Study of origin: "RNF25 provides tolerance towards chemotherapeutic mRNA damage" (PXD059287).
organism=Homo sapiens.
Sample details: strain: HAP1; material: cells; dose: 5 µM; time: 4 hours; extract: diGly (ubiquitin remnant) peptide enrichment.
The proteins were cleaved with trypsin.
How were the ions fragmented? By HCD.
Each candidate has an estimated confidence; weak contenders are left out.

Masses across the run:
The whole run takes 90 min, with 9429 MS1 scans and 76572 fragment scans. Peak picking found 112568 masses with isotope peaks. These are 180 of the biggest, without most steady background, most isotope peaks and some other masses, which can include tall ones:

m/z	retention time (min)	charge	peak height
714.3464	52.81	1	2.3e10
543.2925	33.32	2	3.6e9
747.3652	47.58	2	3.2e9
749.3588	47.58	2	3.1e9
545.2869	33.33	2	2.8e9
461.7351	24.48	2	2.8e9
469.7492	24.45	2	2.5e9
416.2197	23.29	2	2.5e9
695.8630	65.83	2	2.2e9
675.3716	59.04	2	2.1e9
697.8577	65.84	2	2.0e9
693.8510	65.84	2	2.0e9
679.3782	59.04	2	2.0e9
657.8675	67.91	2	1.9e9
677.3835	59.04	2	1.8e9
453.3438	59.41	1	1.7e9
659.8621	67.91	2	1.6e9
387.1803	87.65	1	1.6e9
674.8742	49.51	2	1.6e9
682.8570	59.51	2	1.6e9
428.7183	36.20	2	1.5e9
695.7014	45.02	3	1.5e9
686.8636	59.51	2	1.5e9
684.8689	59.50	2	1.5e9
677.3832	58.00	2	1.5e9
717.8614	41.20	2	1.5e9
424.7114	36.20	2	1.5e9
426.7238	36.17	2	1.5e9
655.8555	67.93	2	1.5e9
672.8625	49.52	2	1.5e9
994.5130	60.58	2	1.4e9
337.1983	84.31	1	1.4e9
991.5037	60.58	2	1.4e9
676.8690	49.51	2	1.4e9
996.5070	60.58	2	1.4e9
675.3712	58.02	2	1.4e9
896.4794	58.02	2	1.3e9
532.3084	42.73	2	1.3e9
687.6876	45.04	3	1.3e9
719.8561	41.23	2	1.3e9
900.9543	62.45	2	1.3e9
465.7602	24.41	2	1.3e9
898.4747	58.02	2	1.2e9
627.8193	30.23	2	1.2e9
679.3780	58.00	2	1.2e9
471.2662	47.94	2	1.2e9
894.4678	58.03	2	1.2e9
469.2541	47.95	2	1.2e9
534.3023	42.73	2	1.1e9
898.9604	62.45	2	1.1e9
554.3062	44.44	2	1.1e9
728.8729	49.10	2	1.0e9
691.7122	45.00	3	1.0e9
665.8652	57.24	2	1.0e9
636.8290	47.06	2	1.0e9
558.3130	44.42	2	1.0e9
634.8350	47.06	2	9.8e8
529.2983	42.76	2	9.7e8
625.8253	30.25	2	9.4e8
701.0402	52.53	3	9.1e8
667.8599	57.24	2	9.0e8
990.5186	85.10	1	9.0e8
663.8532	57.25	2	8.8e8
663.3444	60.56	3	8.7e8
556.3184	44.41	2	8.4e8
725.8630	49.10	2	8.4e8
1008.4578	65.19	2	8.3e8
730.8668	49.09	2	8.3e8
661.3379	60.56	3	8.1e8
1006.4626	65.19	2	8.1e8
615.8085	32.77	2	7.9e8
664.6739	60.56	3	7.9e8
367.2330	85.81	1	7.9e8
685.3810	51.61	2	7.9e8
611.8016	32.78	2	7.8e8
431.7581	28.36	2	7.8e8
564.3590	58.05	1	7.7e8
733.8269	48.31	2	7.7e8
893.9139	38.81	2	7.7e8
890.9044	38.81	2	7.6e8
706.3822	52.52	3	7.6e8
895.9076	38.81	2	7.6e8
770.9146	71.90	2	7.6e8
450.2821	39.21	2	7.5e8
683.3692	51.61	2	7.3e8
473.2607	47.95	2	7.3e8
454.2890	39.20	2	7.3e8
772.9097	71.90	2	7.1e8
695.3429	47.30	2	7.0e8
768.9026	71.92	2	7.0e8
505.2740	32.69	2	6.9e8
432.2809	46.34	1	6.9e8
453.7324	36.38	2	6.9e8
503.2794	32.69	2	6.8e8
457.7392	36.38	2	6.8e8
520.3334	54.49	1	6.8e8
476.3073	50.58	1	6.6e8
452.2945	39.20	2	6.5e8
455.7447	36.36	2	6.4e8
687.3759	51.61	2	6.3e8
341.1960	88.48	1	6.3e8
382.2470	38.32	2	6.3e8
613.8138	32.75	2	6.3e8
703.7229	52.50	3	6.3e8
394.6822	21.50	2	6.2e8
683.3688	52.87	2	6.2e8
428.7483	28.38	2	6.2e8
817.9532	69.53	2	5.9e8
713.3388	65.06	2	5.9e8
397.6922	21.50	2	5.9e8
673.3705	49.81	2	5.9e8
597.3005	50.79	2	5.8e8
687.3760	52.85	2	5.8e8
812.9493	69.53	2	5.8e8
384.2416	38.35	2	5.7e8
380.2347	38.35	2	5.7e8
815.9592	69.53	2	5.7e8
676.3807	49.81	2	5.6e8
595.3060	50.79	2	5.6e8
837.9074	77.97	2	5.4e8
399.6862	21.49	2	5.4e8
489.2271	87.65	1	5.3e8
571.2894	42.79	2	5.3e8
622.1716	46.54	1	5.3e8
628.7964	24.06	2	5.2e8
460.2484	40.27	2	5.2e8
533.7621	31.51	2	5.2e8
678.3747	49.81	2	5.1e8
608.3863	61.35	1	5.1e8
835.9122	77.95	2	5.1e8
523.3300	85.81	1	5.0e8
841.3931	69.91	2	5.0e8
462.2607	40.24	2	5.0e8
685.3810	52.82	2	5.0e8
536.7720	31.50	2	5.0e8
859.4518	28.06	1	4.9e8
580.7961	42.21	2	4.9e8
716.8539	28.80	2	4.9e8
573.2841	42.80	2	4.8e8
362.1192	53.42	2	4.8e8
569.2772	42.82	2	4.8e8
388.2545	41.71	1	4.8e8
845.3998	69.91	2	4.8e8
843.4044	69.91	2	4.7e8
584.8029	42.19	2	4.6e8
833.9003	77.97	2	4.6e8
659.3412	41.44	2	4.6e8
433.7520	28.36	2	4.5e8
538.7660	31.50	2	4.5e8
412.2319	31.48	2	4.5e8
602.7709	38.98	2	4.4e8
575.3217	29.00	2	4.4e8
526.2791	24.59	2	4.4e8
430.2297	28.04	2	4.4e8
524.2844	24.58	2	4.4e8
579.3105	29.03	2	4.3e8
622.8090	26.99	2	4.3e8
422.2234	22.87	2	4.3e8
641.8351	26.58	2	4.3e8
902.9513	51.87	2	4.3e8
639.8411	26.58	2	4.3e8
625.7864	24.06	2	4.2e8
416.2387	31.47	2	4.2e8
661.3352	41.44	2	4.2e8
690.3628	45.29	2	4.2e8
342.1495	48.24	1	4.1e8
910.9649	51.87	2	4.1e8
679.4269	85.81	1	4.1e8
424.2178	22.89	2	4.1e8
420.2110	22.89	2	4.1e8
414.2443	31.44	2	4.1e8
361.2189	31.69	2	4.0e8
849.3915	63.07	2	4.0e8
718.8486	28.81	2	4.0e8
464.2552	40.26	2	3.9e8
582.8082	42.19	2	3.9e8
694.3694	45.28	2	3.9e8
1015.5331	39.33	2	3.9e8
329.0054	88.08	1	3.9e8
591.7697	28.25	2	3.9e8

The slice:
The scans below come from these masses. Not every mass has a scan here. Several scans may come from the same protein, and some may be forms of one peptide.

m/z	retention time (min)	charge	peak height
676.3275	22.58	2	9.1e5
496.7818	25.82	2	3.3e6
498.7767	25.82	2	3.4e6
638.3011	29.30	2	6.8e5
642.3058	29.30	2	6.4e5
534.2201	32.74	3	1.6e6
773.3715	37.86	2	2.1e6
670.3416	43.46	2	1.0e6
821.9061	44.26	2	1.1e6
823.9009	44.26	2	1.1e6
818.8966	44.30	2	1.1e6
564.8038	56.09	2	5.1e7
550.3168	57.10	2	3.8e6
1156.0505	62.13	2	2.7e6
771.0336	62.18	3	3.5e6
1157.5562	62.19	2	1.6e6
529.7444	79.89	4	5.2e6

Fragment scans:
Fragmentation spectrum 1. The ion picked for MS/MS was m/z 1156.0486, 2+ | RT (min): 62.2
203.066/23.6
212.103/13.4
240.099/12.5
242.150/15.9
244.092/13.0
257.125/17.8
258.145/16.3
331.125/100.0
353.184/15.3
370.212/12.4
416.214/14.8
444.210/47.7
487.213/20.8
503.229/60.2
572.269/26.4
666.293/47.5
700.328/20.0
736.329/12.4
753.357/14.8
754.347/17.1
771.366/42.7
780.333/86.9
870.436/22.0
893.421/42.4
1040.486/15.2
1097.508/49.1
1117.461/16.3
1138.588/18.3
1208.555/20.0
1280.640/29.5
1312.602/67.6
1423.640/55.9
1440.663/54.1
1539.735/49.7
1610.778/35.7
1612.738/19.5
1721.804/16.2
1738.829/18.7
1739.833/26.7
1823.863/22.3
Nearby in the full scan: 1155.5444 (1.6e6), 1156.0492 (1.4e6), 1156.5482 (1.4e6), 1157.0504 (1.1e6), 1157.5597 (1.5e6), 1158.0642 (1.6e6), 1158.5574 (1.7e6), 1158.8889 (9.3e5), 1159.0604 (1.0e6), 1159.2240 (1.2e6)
ID: SDQLQQAVQSQGFINYC[+125.0477]QK isolated at M+1
Confidence: 0.90
Close rivals: none close
Source protein: Protein transport protein Sec31A (SEC31A, O94979)
Assigned peaks:
203.07 b2
242.15 internal QL
244.09 internal DQ
257.13 internal QQ
258.15 y2-NH3
331.13 b3
370.21 internal QLQ
416.21 a4
444.21 b4
503.23 y3
572.27 b5
666.29 y4
700.33 b6
753.36 b7-H2O
754.35 b7-NH3
771.37 b7
780.33 y5
870.44 b8
893.42 y6
1040.49 y7
1097.51 y8
1208.56 y9-NH3
1312.60 y10
1423.64 y11-NH3
1440.66 y11
1539.74 y12
1610.78 y13
1721.80 y14-NH3
1738.83 y14
1739.83 y14 M+1

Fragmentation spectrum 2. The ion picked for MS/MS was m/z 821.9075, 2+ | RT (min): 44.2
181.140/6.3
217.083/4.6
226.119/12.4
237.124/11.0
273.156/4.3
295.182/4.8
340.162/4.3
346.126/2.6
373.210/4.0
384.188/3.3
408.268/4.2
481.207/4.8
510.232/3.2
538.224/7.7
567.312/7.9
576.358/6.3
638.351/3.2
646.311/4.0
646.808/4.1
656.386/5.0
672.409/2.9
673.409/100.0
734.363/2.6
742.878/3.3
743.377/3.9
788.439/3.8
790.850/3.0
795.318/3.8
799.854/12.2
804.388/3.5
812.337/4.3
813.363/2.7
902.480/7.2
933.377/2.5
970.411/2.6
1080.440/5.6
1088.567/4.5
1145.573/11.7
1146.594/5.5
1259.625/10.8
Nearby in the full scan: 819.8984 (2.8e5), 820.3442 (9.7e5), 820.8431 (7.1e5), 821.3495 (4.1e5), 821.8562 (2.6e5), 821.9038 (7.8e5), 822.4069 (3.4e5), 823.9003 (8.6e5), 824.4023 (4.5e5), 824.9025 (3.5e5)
ID: TGPQNGWNDPPALNR(+6.02)
Confidence: 0.99
Close rivals: none close
Source protein: Protein transport protein Sec31A (SEC31A, O94979)
Assigned peaks:
181.14 y1
226.12 internal PQ
295.18 y2
340.16 internal PQN
384.19 b4
408.27 y3
481.21 b5-NH3
538.22 b6-NH3
576.36 y5
656.39 y6-NH3
673.41 y6
734.36 y13-NH3^2
742.88 y13^2
743.38 y13^2 M+1
788.44 y7
902.48 y8
970.41 b9
1088.57 y9
1145.57 y10
1259.63 y11

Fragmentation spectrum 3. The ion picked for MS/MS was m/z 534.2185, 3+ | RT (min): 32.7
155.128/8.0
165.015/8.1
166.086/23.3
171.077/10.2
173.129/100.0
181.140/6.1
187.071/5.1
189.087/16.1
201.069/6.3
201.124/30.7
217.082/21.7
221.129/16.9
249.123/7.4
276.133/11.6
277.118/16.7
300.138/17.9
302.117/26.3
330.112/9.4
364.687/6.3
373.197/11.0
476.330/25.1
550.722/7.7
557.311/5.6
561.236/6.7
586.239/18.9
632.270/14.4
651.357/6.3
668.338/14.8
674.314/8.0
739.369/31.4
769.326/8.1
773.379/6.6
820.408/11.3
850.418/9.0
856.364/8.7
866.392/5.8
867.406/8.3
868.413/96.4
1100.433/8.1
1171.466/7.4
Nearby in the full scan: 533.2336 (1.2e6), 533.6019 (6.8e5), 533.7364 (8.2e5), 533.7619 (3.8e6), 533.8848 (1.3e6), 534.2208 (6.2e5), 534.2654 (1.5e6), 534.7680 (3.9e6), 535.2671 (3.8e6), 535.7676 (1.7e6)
ID: TC[+125.0477]VADESHAGC[+125.0477]EK isolated at M+1
Confidence: 0.90
Close rivals: none close
Source protein: Albumin (ALB, P02769, Bos taurus), a common contaminant
Assigned peaks:
302.12 a2
330.11 b2
550.72 y9^2
561.24 y4
586.24 y10^2
632.27 y5
769.33 y6
856.36 y7
1100.43 y9
1171.47 y10

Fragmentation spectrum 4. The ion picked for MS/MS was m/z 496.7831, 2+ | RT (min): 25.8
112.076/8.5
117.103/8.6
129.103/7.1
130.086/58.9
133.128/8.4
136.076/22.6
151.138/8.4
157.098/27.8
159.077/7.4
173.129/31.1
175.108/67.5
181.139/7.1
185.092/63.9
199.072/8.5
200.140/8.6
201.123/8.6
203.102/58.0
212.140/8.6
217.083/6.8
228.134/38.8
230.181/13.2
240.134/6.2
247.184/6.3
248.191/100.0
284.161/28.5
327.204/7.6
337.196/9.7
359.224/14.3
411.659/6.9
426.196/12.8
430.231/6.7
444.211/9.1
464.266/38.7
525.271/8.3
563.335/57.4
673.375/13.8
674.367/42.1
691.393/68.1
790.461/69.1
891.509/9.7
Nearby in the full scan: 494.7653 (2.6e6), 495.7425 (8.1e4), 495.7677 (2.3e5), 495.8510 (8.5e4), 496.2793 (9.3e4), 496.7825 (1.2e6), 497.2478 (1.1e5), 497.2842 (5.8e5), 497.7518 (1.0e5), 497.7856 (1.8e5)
ID: TTVQVSEPK(+4.03)
Confidence: 0.99
Close rivals: none close
Source protein: Protein SHQ1 homolog (SHQ1, Q6PI26)
Assigned peaks:
133.13 y1-H2O
151.14 y1
173.13 internal TV-CO
175.11 a2
185.09 b2-H2O
199.07 internal SE-H2O
200.14 internal VQ-CO
201.12 internal TV
203.10 b2
217.08 internal SE
228.13 internal VQ
230.18 y2-H2O
248.19 y2
284.16 b3-H2O
327.20 internal VQV
337.20 y6-H2O^2
359.22 y3-H2O
430.23 b4
444.21 internal QVSE
464.27 y4
563.34 y5
674.37 y6-NH3
691.39 y6
790.46 y7
891.51 y8

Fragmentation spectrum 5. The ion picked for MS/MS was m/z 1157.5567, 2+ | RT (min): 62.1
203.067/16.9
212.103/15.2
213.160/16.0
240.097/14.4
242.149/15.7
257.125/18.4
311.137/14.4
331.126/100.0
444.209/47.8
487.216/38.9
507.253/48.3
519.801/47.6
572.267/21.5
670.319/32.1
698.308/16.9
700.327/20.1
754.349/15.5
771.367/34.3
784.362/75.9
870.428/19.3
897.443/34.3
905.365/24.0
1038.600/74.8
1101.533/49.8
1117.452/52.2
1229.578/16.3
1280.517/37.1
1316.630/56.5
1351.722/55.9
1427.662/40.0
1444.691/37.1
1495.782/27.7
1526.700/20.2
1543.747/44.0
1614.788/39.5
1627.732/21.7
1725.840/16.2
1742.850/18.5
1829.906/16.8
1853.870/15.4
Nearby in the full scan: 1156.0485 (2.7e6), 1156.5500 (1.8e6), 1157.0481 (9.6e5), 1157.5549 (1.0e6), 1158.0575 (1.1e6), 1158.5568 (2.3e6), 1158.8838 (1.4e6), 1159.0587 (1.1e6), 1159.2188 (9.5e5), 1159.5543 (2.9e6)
ID: SDQLQQAVQSQGFINYC[+125.0477]QK[+4.0251]
Confidence: 0.90
Close rivals: none close
Source protein: Protein transport protein Sec31A (SEC31A, O94979)
Assigned peaks:
203.07 b2
242.15 internal QL
257.13 internal QQ
331.13 b3
444.21 b4
507.25 y3
572.27 b5
670.32 y4
700.33 b6
771.37 b7
784.36 y5
870.43 b8
897.44 y6
1101.53 y8
1229.58 y9
1316.63 y10
1427.66 y11-NH3
1444.69 y11
1543.75 y12
1614.79 y13
1725.84 y14-NH3
1742.85 y14
1853.87 y15-NH3

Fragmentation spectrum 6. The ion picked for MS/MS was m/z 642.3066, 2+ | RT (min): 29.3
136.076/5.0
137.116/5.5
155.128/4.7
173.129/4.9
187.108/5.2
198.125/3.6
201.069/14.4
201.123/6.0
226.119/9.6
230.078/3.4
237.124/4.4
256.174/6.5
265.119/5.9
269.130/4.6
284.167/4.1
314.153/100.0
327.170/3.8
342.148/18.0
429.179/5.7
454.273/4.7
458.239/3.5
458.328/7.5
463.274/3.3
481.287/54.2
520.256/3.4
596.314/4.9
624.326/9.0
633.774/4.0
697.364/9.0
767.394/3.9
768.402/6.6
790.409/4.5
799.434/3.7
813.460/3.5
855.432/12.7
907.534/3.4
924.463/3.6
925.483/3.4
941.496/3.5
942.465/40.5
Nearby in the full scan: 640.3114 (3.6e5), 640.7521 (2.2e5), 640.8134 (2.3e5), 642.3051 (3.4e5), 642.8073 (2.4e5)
ID: C[+125.0477]LSSATDPQTK[+8.0142]
Confidence: 0.90
Close rivals: none close
Source protein: Protein transport protein Sec31A (SEC31A, O94979)
Assigned peaks:
137.12 y1-H2O
155.13 y1
173.13 internal LS-CO
198.13 internal PQ-CO
201.07 a1
201.12 internal LS
226.12 internal PQ
256.17 y2
314.15 a2
327.17 internal PQT
342.15 b2
429.18 b3
463.27 y4-H2O
481.29 y4
596.31 y5
697.36 y6
768.40 y7
855.43 y8
924.46 y9-H2O
942.47 y9

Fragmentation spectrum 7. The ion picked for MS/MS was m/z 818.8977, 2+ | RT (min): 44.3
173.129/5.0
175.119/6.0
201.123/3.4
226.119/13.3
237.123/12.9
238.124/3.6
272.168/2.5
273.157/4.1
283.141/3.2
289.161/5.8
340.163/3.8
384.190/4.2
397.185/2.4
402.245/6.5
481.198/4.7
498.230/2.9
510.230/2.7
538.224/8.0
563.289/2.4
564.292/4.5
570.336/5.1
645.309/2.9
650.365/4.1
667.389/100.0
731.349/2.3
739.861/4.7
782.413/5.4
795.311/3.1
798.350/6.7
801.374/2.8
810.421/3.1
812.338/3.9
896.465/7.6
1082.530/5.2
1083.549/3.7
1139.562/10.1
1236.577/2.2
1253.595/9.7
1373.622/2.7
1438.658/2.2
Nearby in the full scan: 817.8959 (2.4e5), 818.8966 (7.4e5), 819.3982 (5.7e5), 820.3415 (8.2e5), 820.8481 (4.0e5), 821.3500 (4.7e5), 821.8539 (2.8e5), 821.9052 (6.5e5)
Against scan 2, this peptide measures about 6.02 Da lighter. The peaks in common include scan 2's b4. Moved by the same mass: that scan's y1 to 175.12, y2 to 289.16, y3 to 402.25, y5 to 570.34, y6 to 667.39.
ID: TGPQNGWNDPPALNR
Confidence: 0.99
Close rivals: none close
Source protein: Protein transport protein Sec31A (SEC31A, O94979)
Assigned peaks:
175.12 y1
226.12 internal PQ
283.14 internal GPQ
289.16 y2
340.16 internal PQN
384.19 b4
397.19 internal GPQN
402.25 y3
481.20 b5-NH3
498.23 b5
538.22 b6-NH3
570.34 y5
650.37 y6-NH3
667.39 y6
731.35 y13-NH3^2
739.86 y13^2
782.41 y7
896.47 y8
1082.53 y9
1139.56 y10
1236.58 y11-NH3
1253.60 y11

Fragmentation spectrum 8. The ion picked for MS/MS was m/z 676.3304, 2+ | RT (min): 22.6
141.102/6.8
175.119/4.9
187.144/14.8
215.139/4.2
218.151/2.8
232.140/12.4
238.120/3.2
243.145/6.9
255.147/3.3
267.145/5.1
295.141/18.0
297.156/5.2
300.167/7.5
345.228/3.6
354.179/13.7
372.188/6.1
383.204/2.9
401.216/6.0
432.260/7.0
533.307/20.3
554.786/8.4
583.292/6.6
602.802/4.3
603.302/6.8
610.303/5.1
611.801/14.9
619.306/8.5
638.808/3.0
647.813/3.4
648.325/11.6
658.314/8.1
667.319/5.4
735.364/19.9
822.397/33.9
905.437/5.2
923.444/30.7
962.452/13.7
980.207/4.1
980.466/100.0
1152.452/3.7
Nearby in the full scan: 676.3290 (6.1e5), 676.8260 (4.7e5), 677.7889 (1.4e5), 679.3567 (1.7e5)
ID: (+42.01)-SK(+114.04)GTSSDTSLGR
Confidence: 0.99
Close rivals: none close
Source protein: Mitochondrial fission factor (MFF, Q9GZY8)
Assigned peaks:
175.12 y1
232.14 y2
300.17 internal K(+114.04)G
345.23 y3
354.18 b2-H2O
372.19 b2
401.22 a3
432.26 y4
533.31 y5
602.80 y11-H2O^2
611.80 y11^2
648.33 y6
667.32 parent-H2O^2
735.36 y7
822.40 y8
905.44 y9-H2O
923.44 y9
962.45 y10-H2O
980.47 y10

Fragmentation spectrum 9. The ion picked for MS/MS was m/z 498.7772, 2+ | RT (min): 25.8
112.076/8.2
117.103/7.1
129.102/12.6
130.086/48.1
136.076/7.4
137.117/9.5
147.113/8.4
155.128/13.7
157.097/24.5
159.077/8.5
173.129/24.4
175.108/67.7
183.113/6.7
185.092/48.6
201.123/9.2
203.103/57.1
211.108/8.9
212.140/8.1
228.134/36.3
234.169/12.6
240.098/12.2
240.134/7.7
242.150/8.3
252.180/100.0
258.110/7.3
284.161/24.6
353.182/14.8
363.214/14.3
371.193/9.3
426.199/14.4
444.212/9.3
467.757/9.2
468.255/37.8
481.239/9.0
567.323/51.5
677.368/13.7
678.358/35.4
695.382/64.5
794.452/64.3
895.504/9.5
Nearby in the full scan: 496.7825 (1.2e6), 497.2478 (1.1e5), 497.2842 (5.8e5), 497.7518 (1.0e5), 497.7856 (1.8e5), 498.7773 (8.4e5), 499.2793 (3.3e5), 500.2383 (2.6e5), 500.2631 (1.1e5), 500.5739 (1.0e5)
Relative to scan 4, this peptide measures about 3.99 Da heavier. The peaks in common include that scan's b2. Moved by the same mass: that scan's y1 to 155.13, y2 to 252.18, y4 to 468.26, y5 to 567.32, y6 to 695.38.
ID: TTVQVSEPK(+8.01)
Confidence: 0.99
Close rivals: none close
Source protein: Protein SHQ1 homolog (SHQ1, Q6PI26)
Assigned peaks:
137.12 y1-H2O
155.13 y1
173.13 internal TV-CO
175.11 a2
183.11 internal TV-H2O
185.09 b2-H2O
201.12 internal TV
203.10 b2
228.13 internal VQ
234.17 y2-H2O
252.18 y2
363.21 y3-H2O
444.21 internal QVSE
468.26 y4
567.32 y5
677.37 y6-H2O
678.36 y6-NH3
695.38 y6
794.45 y7
895.50 y8

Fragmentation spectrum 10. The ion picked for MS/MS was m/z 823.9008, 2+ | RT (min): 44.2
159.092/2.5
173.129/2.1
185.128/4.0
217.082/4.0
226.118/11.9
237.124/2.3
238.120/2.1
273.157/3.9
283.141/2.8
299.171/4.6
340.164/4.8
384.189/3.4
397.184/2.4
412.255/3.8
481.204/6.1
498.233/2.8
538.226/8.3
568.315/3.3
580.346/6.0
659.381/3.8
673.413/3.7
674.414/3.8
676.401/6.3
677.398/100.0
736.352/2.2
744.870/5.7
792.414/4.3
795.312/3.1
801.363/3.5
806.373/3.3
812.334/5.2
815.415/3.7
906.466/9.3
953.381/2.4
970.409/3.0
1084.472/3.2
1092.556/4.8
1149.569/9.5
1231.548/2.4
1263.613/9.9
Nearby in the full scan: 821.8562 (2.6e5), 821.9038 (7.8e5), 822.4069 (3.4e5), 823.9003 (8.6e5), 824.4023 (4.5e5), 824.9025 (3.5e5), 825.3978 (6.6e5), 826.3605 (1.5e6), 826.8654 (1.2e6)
Compared with scan 7, this peptide measures about 10.01 Da heavier. The peaks in common include scan 7's b4 and b5. Shifted by that mass: scan 7's y1 to 185.13, y2 to 299.17, y3 to 412.26, y5 to 580.35, y6 to 677.40.
ID: TGPQNGWNDPPALNR(+10.01)
Confidence: 0.99
Close rivals: none close
Source protein: Protein transport protein Sec31A (SEC31A, O94979)
Assigned peaks:
159.09 immonium W
185.13 y1
226.12 internal PQ
238.12 b3-H2O
283.14 internal GPQ
299.17 y2
340.16 internal PQN
384.19 b4
397.18 internal GPQN
412.26 y3
481.20 b5-NH3
498.23 b5
538.23 b6-NH3
580.35 y5
677.40 y6
736.35 y13-NH3^2
744.87 y13^2
906.47 y8
953.38 b9-NH3
970.41 b9
1092.56 y9
1149.57 y10
1263.61 y11

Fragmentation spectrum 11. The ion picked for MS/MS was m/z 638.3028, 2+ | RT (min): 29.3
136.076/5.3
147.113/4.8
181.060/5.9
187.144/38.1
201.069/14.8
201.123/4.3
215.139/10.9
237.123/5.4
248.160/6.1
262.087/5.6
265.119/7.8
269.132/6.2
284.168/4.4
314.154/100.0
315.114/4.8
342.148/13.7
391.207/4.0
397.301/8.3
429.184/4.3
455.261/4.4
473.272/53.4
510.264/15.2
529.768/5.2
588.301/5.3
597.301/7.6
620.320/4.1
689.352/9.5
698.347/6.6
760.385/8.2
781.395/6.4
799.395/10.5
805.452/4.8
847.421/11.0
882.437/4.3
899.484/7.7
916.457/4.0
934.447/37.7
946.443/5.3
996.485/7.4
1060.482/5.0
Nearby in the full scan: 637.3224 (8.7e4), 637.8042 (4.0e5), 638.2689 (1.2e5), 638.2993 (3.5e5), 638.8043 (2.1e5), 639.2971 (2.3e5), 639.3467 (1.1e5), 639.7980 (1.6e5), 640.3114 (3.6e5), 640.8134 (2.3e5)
Relative to scan 6, the neutral mass is about 8.01 Da lighter. Recurring here: that scan's b2 and b3. Shifted by that mass: scan 6's y2 to 248.16, y4 to 473.27, y5 to 588.30, y6 to 689.35, y7 to 760.39.
ID: C[+125.0477]LSSATDPQTK
Confidence: 0.90
Close rivals: none close
Source protein: Protein transport protein Sec31A (SEC31A, O94979)
Assigned peaks:
147.11 y1
201.07 a1
201.12 internal LS
248.16 y2
314.15 a2
342.15 b2
429.18 b3
455.26 y4-H2O
473.27 y4
588.30 y5
689.35 y6
760.39 y7
847.42 y8
934.45 y9

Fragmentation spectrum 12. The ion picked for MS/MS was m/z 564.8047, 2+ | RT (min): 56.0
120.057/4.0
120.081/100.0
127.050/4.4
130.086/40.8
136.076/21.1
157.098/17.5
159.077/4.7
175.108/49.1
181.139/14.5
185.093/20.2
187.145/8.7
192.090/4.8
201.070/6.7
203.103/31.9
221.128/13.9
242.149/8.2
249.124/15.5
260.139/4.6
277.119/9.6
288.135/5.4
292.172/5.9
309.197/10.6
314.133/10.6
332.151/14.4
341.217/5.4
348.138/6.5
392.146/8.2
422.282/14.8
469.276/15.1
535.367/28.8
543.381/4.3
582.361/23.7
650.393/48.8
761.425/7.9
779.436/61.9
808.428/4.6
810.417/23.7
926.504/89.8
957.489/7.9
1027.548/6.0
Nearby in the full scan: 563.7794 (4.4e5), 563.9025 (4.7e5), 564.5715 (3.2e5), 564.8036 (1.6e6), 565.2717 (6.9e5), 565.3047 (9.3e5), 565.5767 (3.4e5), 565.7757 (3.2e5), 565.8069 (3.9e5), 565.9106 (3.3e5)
ID: TTFEDLIQR(+6.02)
Confidence: 0.99
Close rivals: none close
Source protein: Protein transport protein Sec31A (SEC31A, O94979)
Assigned peaks:
120.08 immonium F
175.11 a2
181.14 y1
185.09 b2-H2O
203.10 b2
221.13 internal TF-CO
242.15 internal IQ
249.12 internal TF
277.12 internal FE
292.17 y2-NH3
309.20 y2
392.15 internal FED
422.28 y3
535.37 y4
650.39 y5
761.43 y6-H2O
779.44 y6
926.50 y7
1027.55 y8

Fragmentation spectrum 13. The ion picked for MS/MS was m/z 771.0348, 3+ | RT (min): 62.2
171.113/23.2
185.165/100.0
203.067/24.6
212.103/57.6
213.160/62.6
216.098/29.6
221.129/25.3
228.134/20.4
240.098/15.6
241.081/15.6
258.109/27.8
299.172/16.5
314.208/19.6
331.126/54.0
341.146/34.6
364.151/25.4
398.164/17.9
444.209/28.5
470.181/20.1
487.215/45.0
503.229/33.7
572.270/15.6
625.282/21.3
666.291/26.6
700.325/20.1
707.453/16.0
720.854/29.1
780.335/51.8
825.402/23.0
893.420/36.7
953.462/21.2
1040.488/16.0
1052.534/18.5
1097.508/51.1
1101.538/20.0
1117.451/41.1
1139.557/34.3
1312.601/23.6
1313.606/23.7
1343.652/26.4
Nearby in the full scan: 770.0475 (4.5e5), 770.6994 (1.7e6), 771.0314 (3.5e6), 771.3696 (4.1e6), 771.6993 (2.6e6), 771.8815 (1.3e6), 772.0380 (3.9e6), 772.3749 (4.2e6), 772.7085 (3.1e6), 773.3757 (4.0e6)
ID: SDQLQQAVQSQGFINYC[+125.0477]QK isolated at M+1
Confidence: 0.90
Close rivals: none close
Source protein: Protein transport protein Sec31A (SEC31A, O94979)
Assigned peaks:
203.07 b2
299.17 internal QAV
331.13 b3
444.21 b4
503.23 y3
572.27 b5
666.29 y4
700.33 b6
780.34 y5
893.42 y6
1040.49 y7
1097.51 y8
1312.60 y10
1313.61 y10 M+1

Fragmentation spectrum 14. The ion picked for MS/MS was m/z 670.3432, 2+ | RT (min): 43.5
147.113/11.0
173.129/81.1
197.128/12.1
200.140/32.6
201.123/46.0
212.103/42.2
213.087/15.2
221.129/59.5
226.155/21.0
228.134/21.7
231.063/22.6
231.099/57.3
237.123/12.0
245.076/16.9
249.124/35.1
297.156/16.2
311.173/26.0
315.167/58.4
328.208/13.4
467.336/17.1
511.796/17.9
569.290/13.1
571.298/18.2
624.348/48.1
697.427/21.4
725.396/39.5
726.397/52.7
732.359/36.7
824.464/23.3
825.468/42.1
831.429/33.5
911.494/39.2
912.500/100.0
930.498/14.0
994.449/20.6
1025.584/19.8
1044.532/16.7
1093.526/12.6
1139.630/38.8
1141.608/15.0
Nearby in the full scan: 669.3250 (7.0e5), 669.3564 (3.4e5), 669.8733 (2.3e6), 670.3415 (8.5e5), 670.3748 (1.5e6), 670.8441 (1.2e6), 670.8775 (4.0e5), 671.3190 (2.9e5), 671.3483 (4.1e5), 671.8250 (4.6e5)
ID: DDSPDLPKLKPD
Confidence: 0.55
Close rivals: ASRVREEM(+15.99)FAK (confidence 0.10)
Different peptides fit this precursor.
Source protein: Albumin (ALB, P02769, Bos taurus), a common contaminant, if the peptide is right
Assigned peaks, assuming the first:
213.09 y2-H2O
231.06 b2
231.10 y2
511.80 y9^2
697.43 y6

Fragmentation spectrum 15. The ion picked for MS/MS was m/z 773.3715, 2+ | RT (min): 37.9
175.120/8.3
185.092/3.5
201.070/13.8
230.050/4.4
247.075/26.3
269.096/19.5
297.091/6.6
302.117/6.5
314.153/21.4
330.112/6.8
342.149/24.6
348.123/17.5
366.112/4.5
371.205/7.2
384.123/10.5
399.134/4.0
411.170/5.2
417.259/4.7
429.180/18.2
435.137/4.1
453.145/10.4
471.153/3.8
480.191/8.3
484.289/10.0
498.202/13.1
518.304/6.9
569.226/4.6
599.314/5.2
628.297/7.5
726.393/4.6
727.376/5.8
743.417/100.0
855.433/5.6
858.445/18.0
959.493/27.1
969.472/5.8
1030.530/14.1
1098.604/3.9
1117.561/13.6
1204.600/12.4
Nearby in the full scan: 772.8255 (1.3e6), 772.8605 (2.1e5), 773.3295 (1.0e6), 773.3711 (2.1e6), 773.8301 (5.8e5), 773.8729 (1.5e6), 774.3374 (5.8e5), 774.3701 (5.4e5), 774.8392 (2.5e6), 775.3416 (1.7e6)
Compared with scan 11, the neutral mass is about 270.14 Da heavier. Shared peaks include scan 11's b2 and b3. Shifted by that mass: scan 11's y1 to 417.26 (y2 here), y2 to 518.30 (y3 here), y4 to 743.42 (y5 here), y5 to 858.45 (y6 here), y6 to 959.49 (y7 here).
ID: C[+125.0477]LSSATDPQTK[+114.0429]R
Confidence: 0.90
Close rivals: none close
Source protein: Protein transport protein Sec31A (SEC31A, O94979)
Assigned peaks:
175.12 y1
201.07 a1
314.15 a2
342.15 b2
411.17 b3-H2O
417.26 y2
429.18 b3
498.20 b4-H2O
518.30 y3
726.39 y5-NH3
743.42 y5
858.45 y6
959.49 y7
1030.53 y8
1117.56 y9
1204.60 y10

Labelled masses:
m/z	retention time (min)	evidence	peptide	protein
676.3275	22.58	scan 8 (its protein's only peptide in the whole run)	(+42.01)-SK(+114.04)GTSSDTSLGR	MFF (rests on one peptide)
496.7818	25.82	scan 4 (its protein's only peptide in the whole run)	TTVQVSEPK(+4.03)	SHQ1 (rests on one peptide)
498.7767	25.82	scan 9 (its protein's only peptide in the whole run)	TTVQVSEPK(+8.01)	SHQ1 (rests on one peptide)
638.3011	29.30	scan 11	C[+125.0477]LSSATDPQTK	SEC31A
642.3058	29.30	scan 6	C[+125.0477]LSSATDPQTK[+8.0142]	SEC31A
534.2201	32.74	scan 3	TC[+125.0477]VADESHAGC[+125.0477]EK isolated at M+1	ALB of Bos taurus, a contaminant
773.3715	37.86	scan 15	C[+125.0477]LSSATDPQTK[+114.0429]R	SEC31A
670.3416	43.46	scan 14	DDSPDLPKLKPD (uncertain)	ALB of Bos taurus, a contaminant, if the peptide is right
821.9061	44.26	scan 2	TGPQNGWNDPPALNR(+6.02)	SEC31A
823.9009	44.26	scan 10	TGPQNGWNDPPALNR(+10.01)	SEC31A
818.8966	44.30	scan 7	TGPQNGWNDPPALNR	SEC31A
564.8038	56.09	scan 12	TTFEDLIQR(+6.02)	SEC31A
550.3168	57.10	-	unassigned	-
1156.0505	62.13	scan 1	SDQLQQAVQSQGFINYC[+125.0477]QK isolated at M+1	SEC31A
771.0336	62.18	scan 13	SDQLQQAVQSQGFINYC[+125.0477]QK isolated at M+1	SEC31A
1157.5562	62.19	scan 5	SDQLQQAVQSQGFINYC[+125.0477]QK[+4.0251]	SEC31A
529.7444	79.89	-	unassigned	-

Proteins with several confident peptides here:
- Scans 1, 2, 5, 6, 7, 10, 11, 12, 13 and 15: 5 peptides of Protein transport protein Sec31A (SEC31A, O94979). These scans cover residues 442-460, 989-1003 and 1121-1141 of its 1220 residues.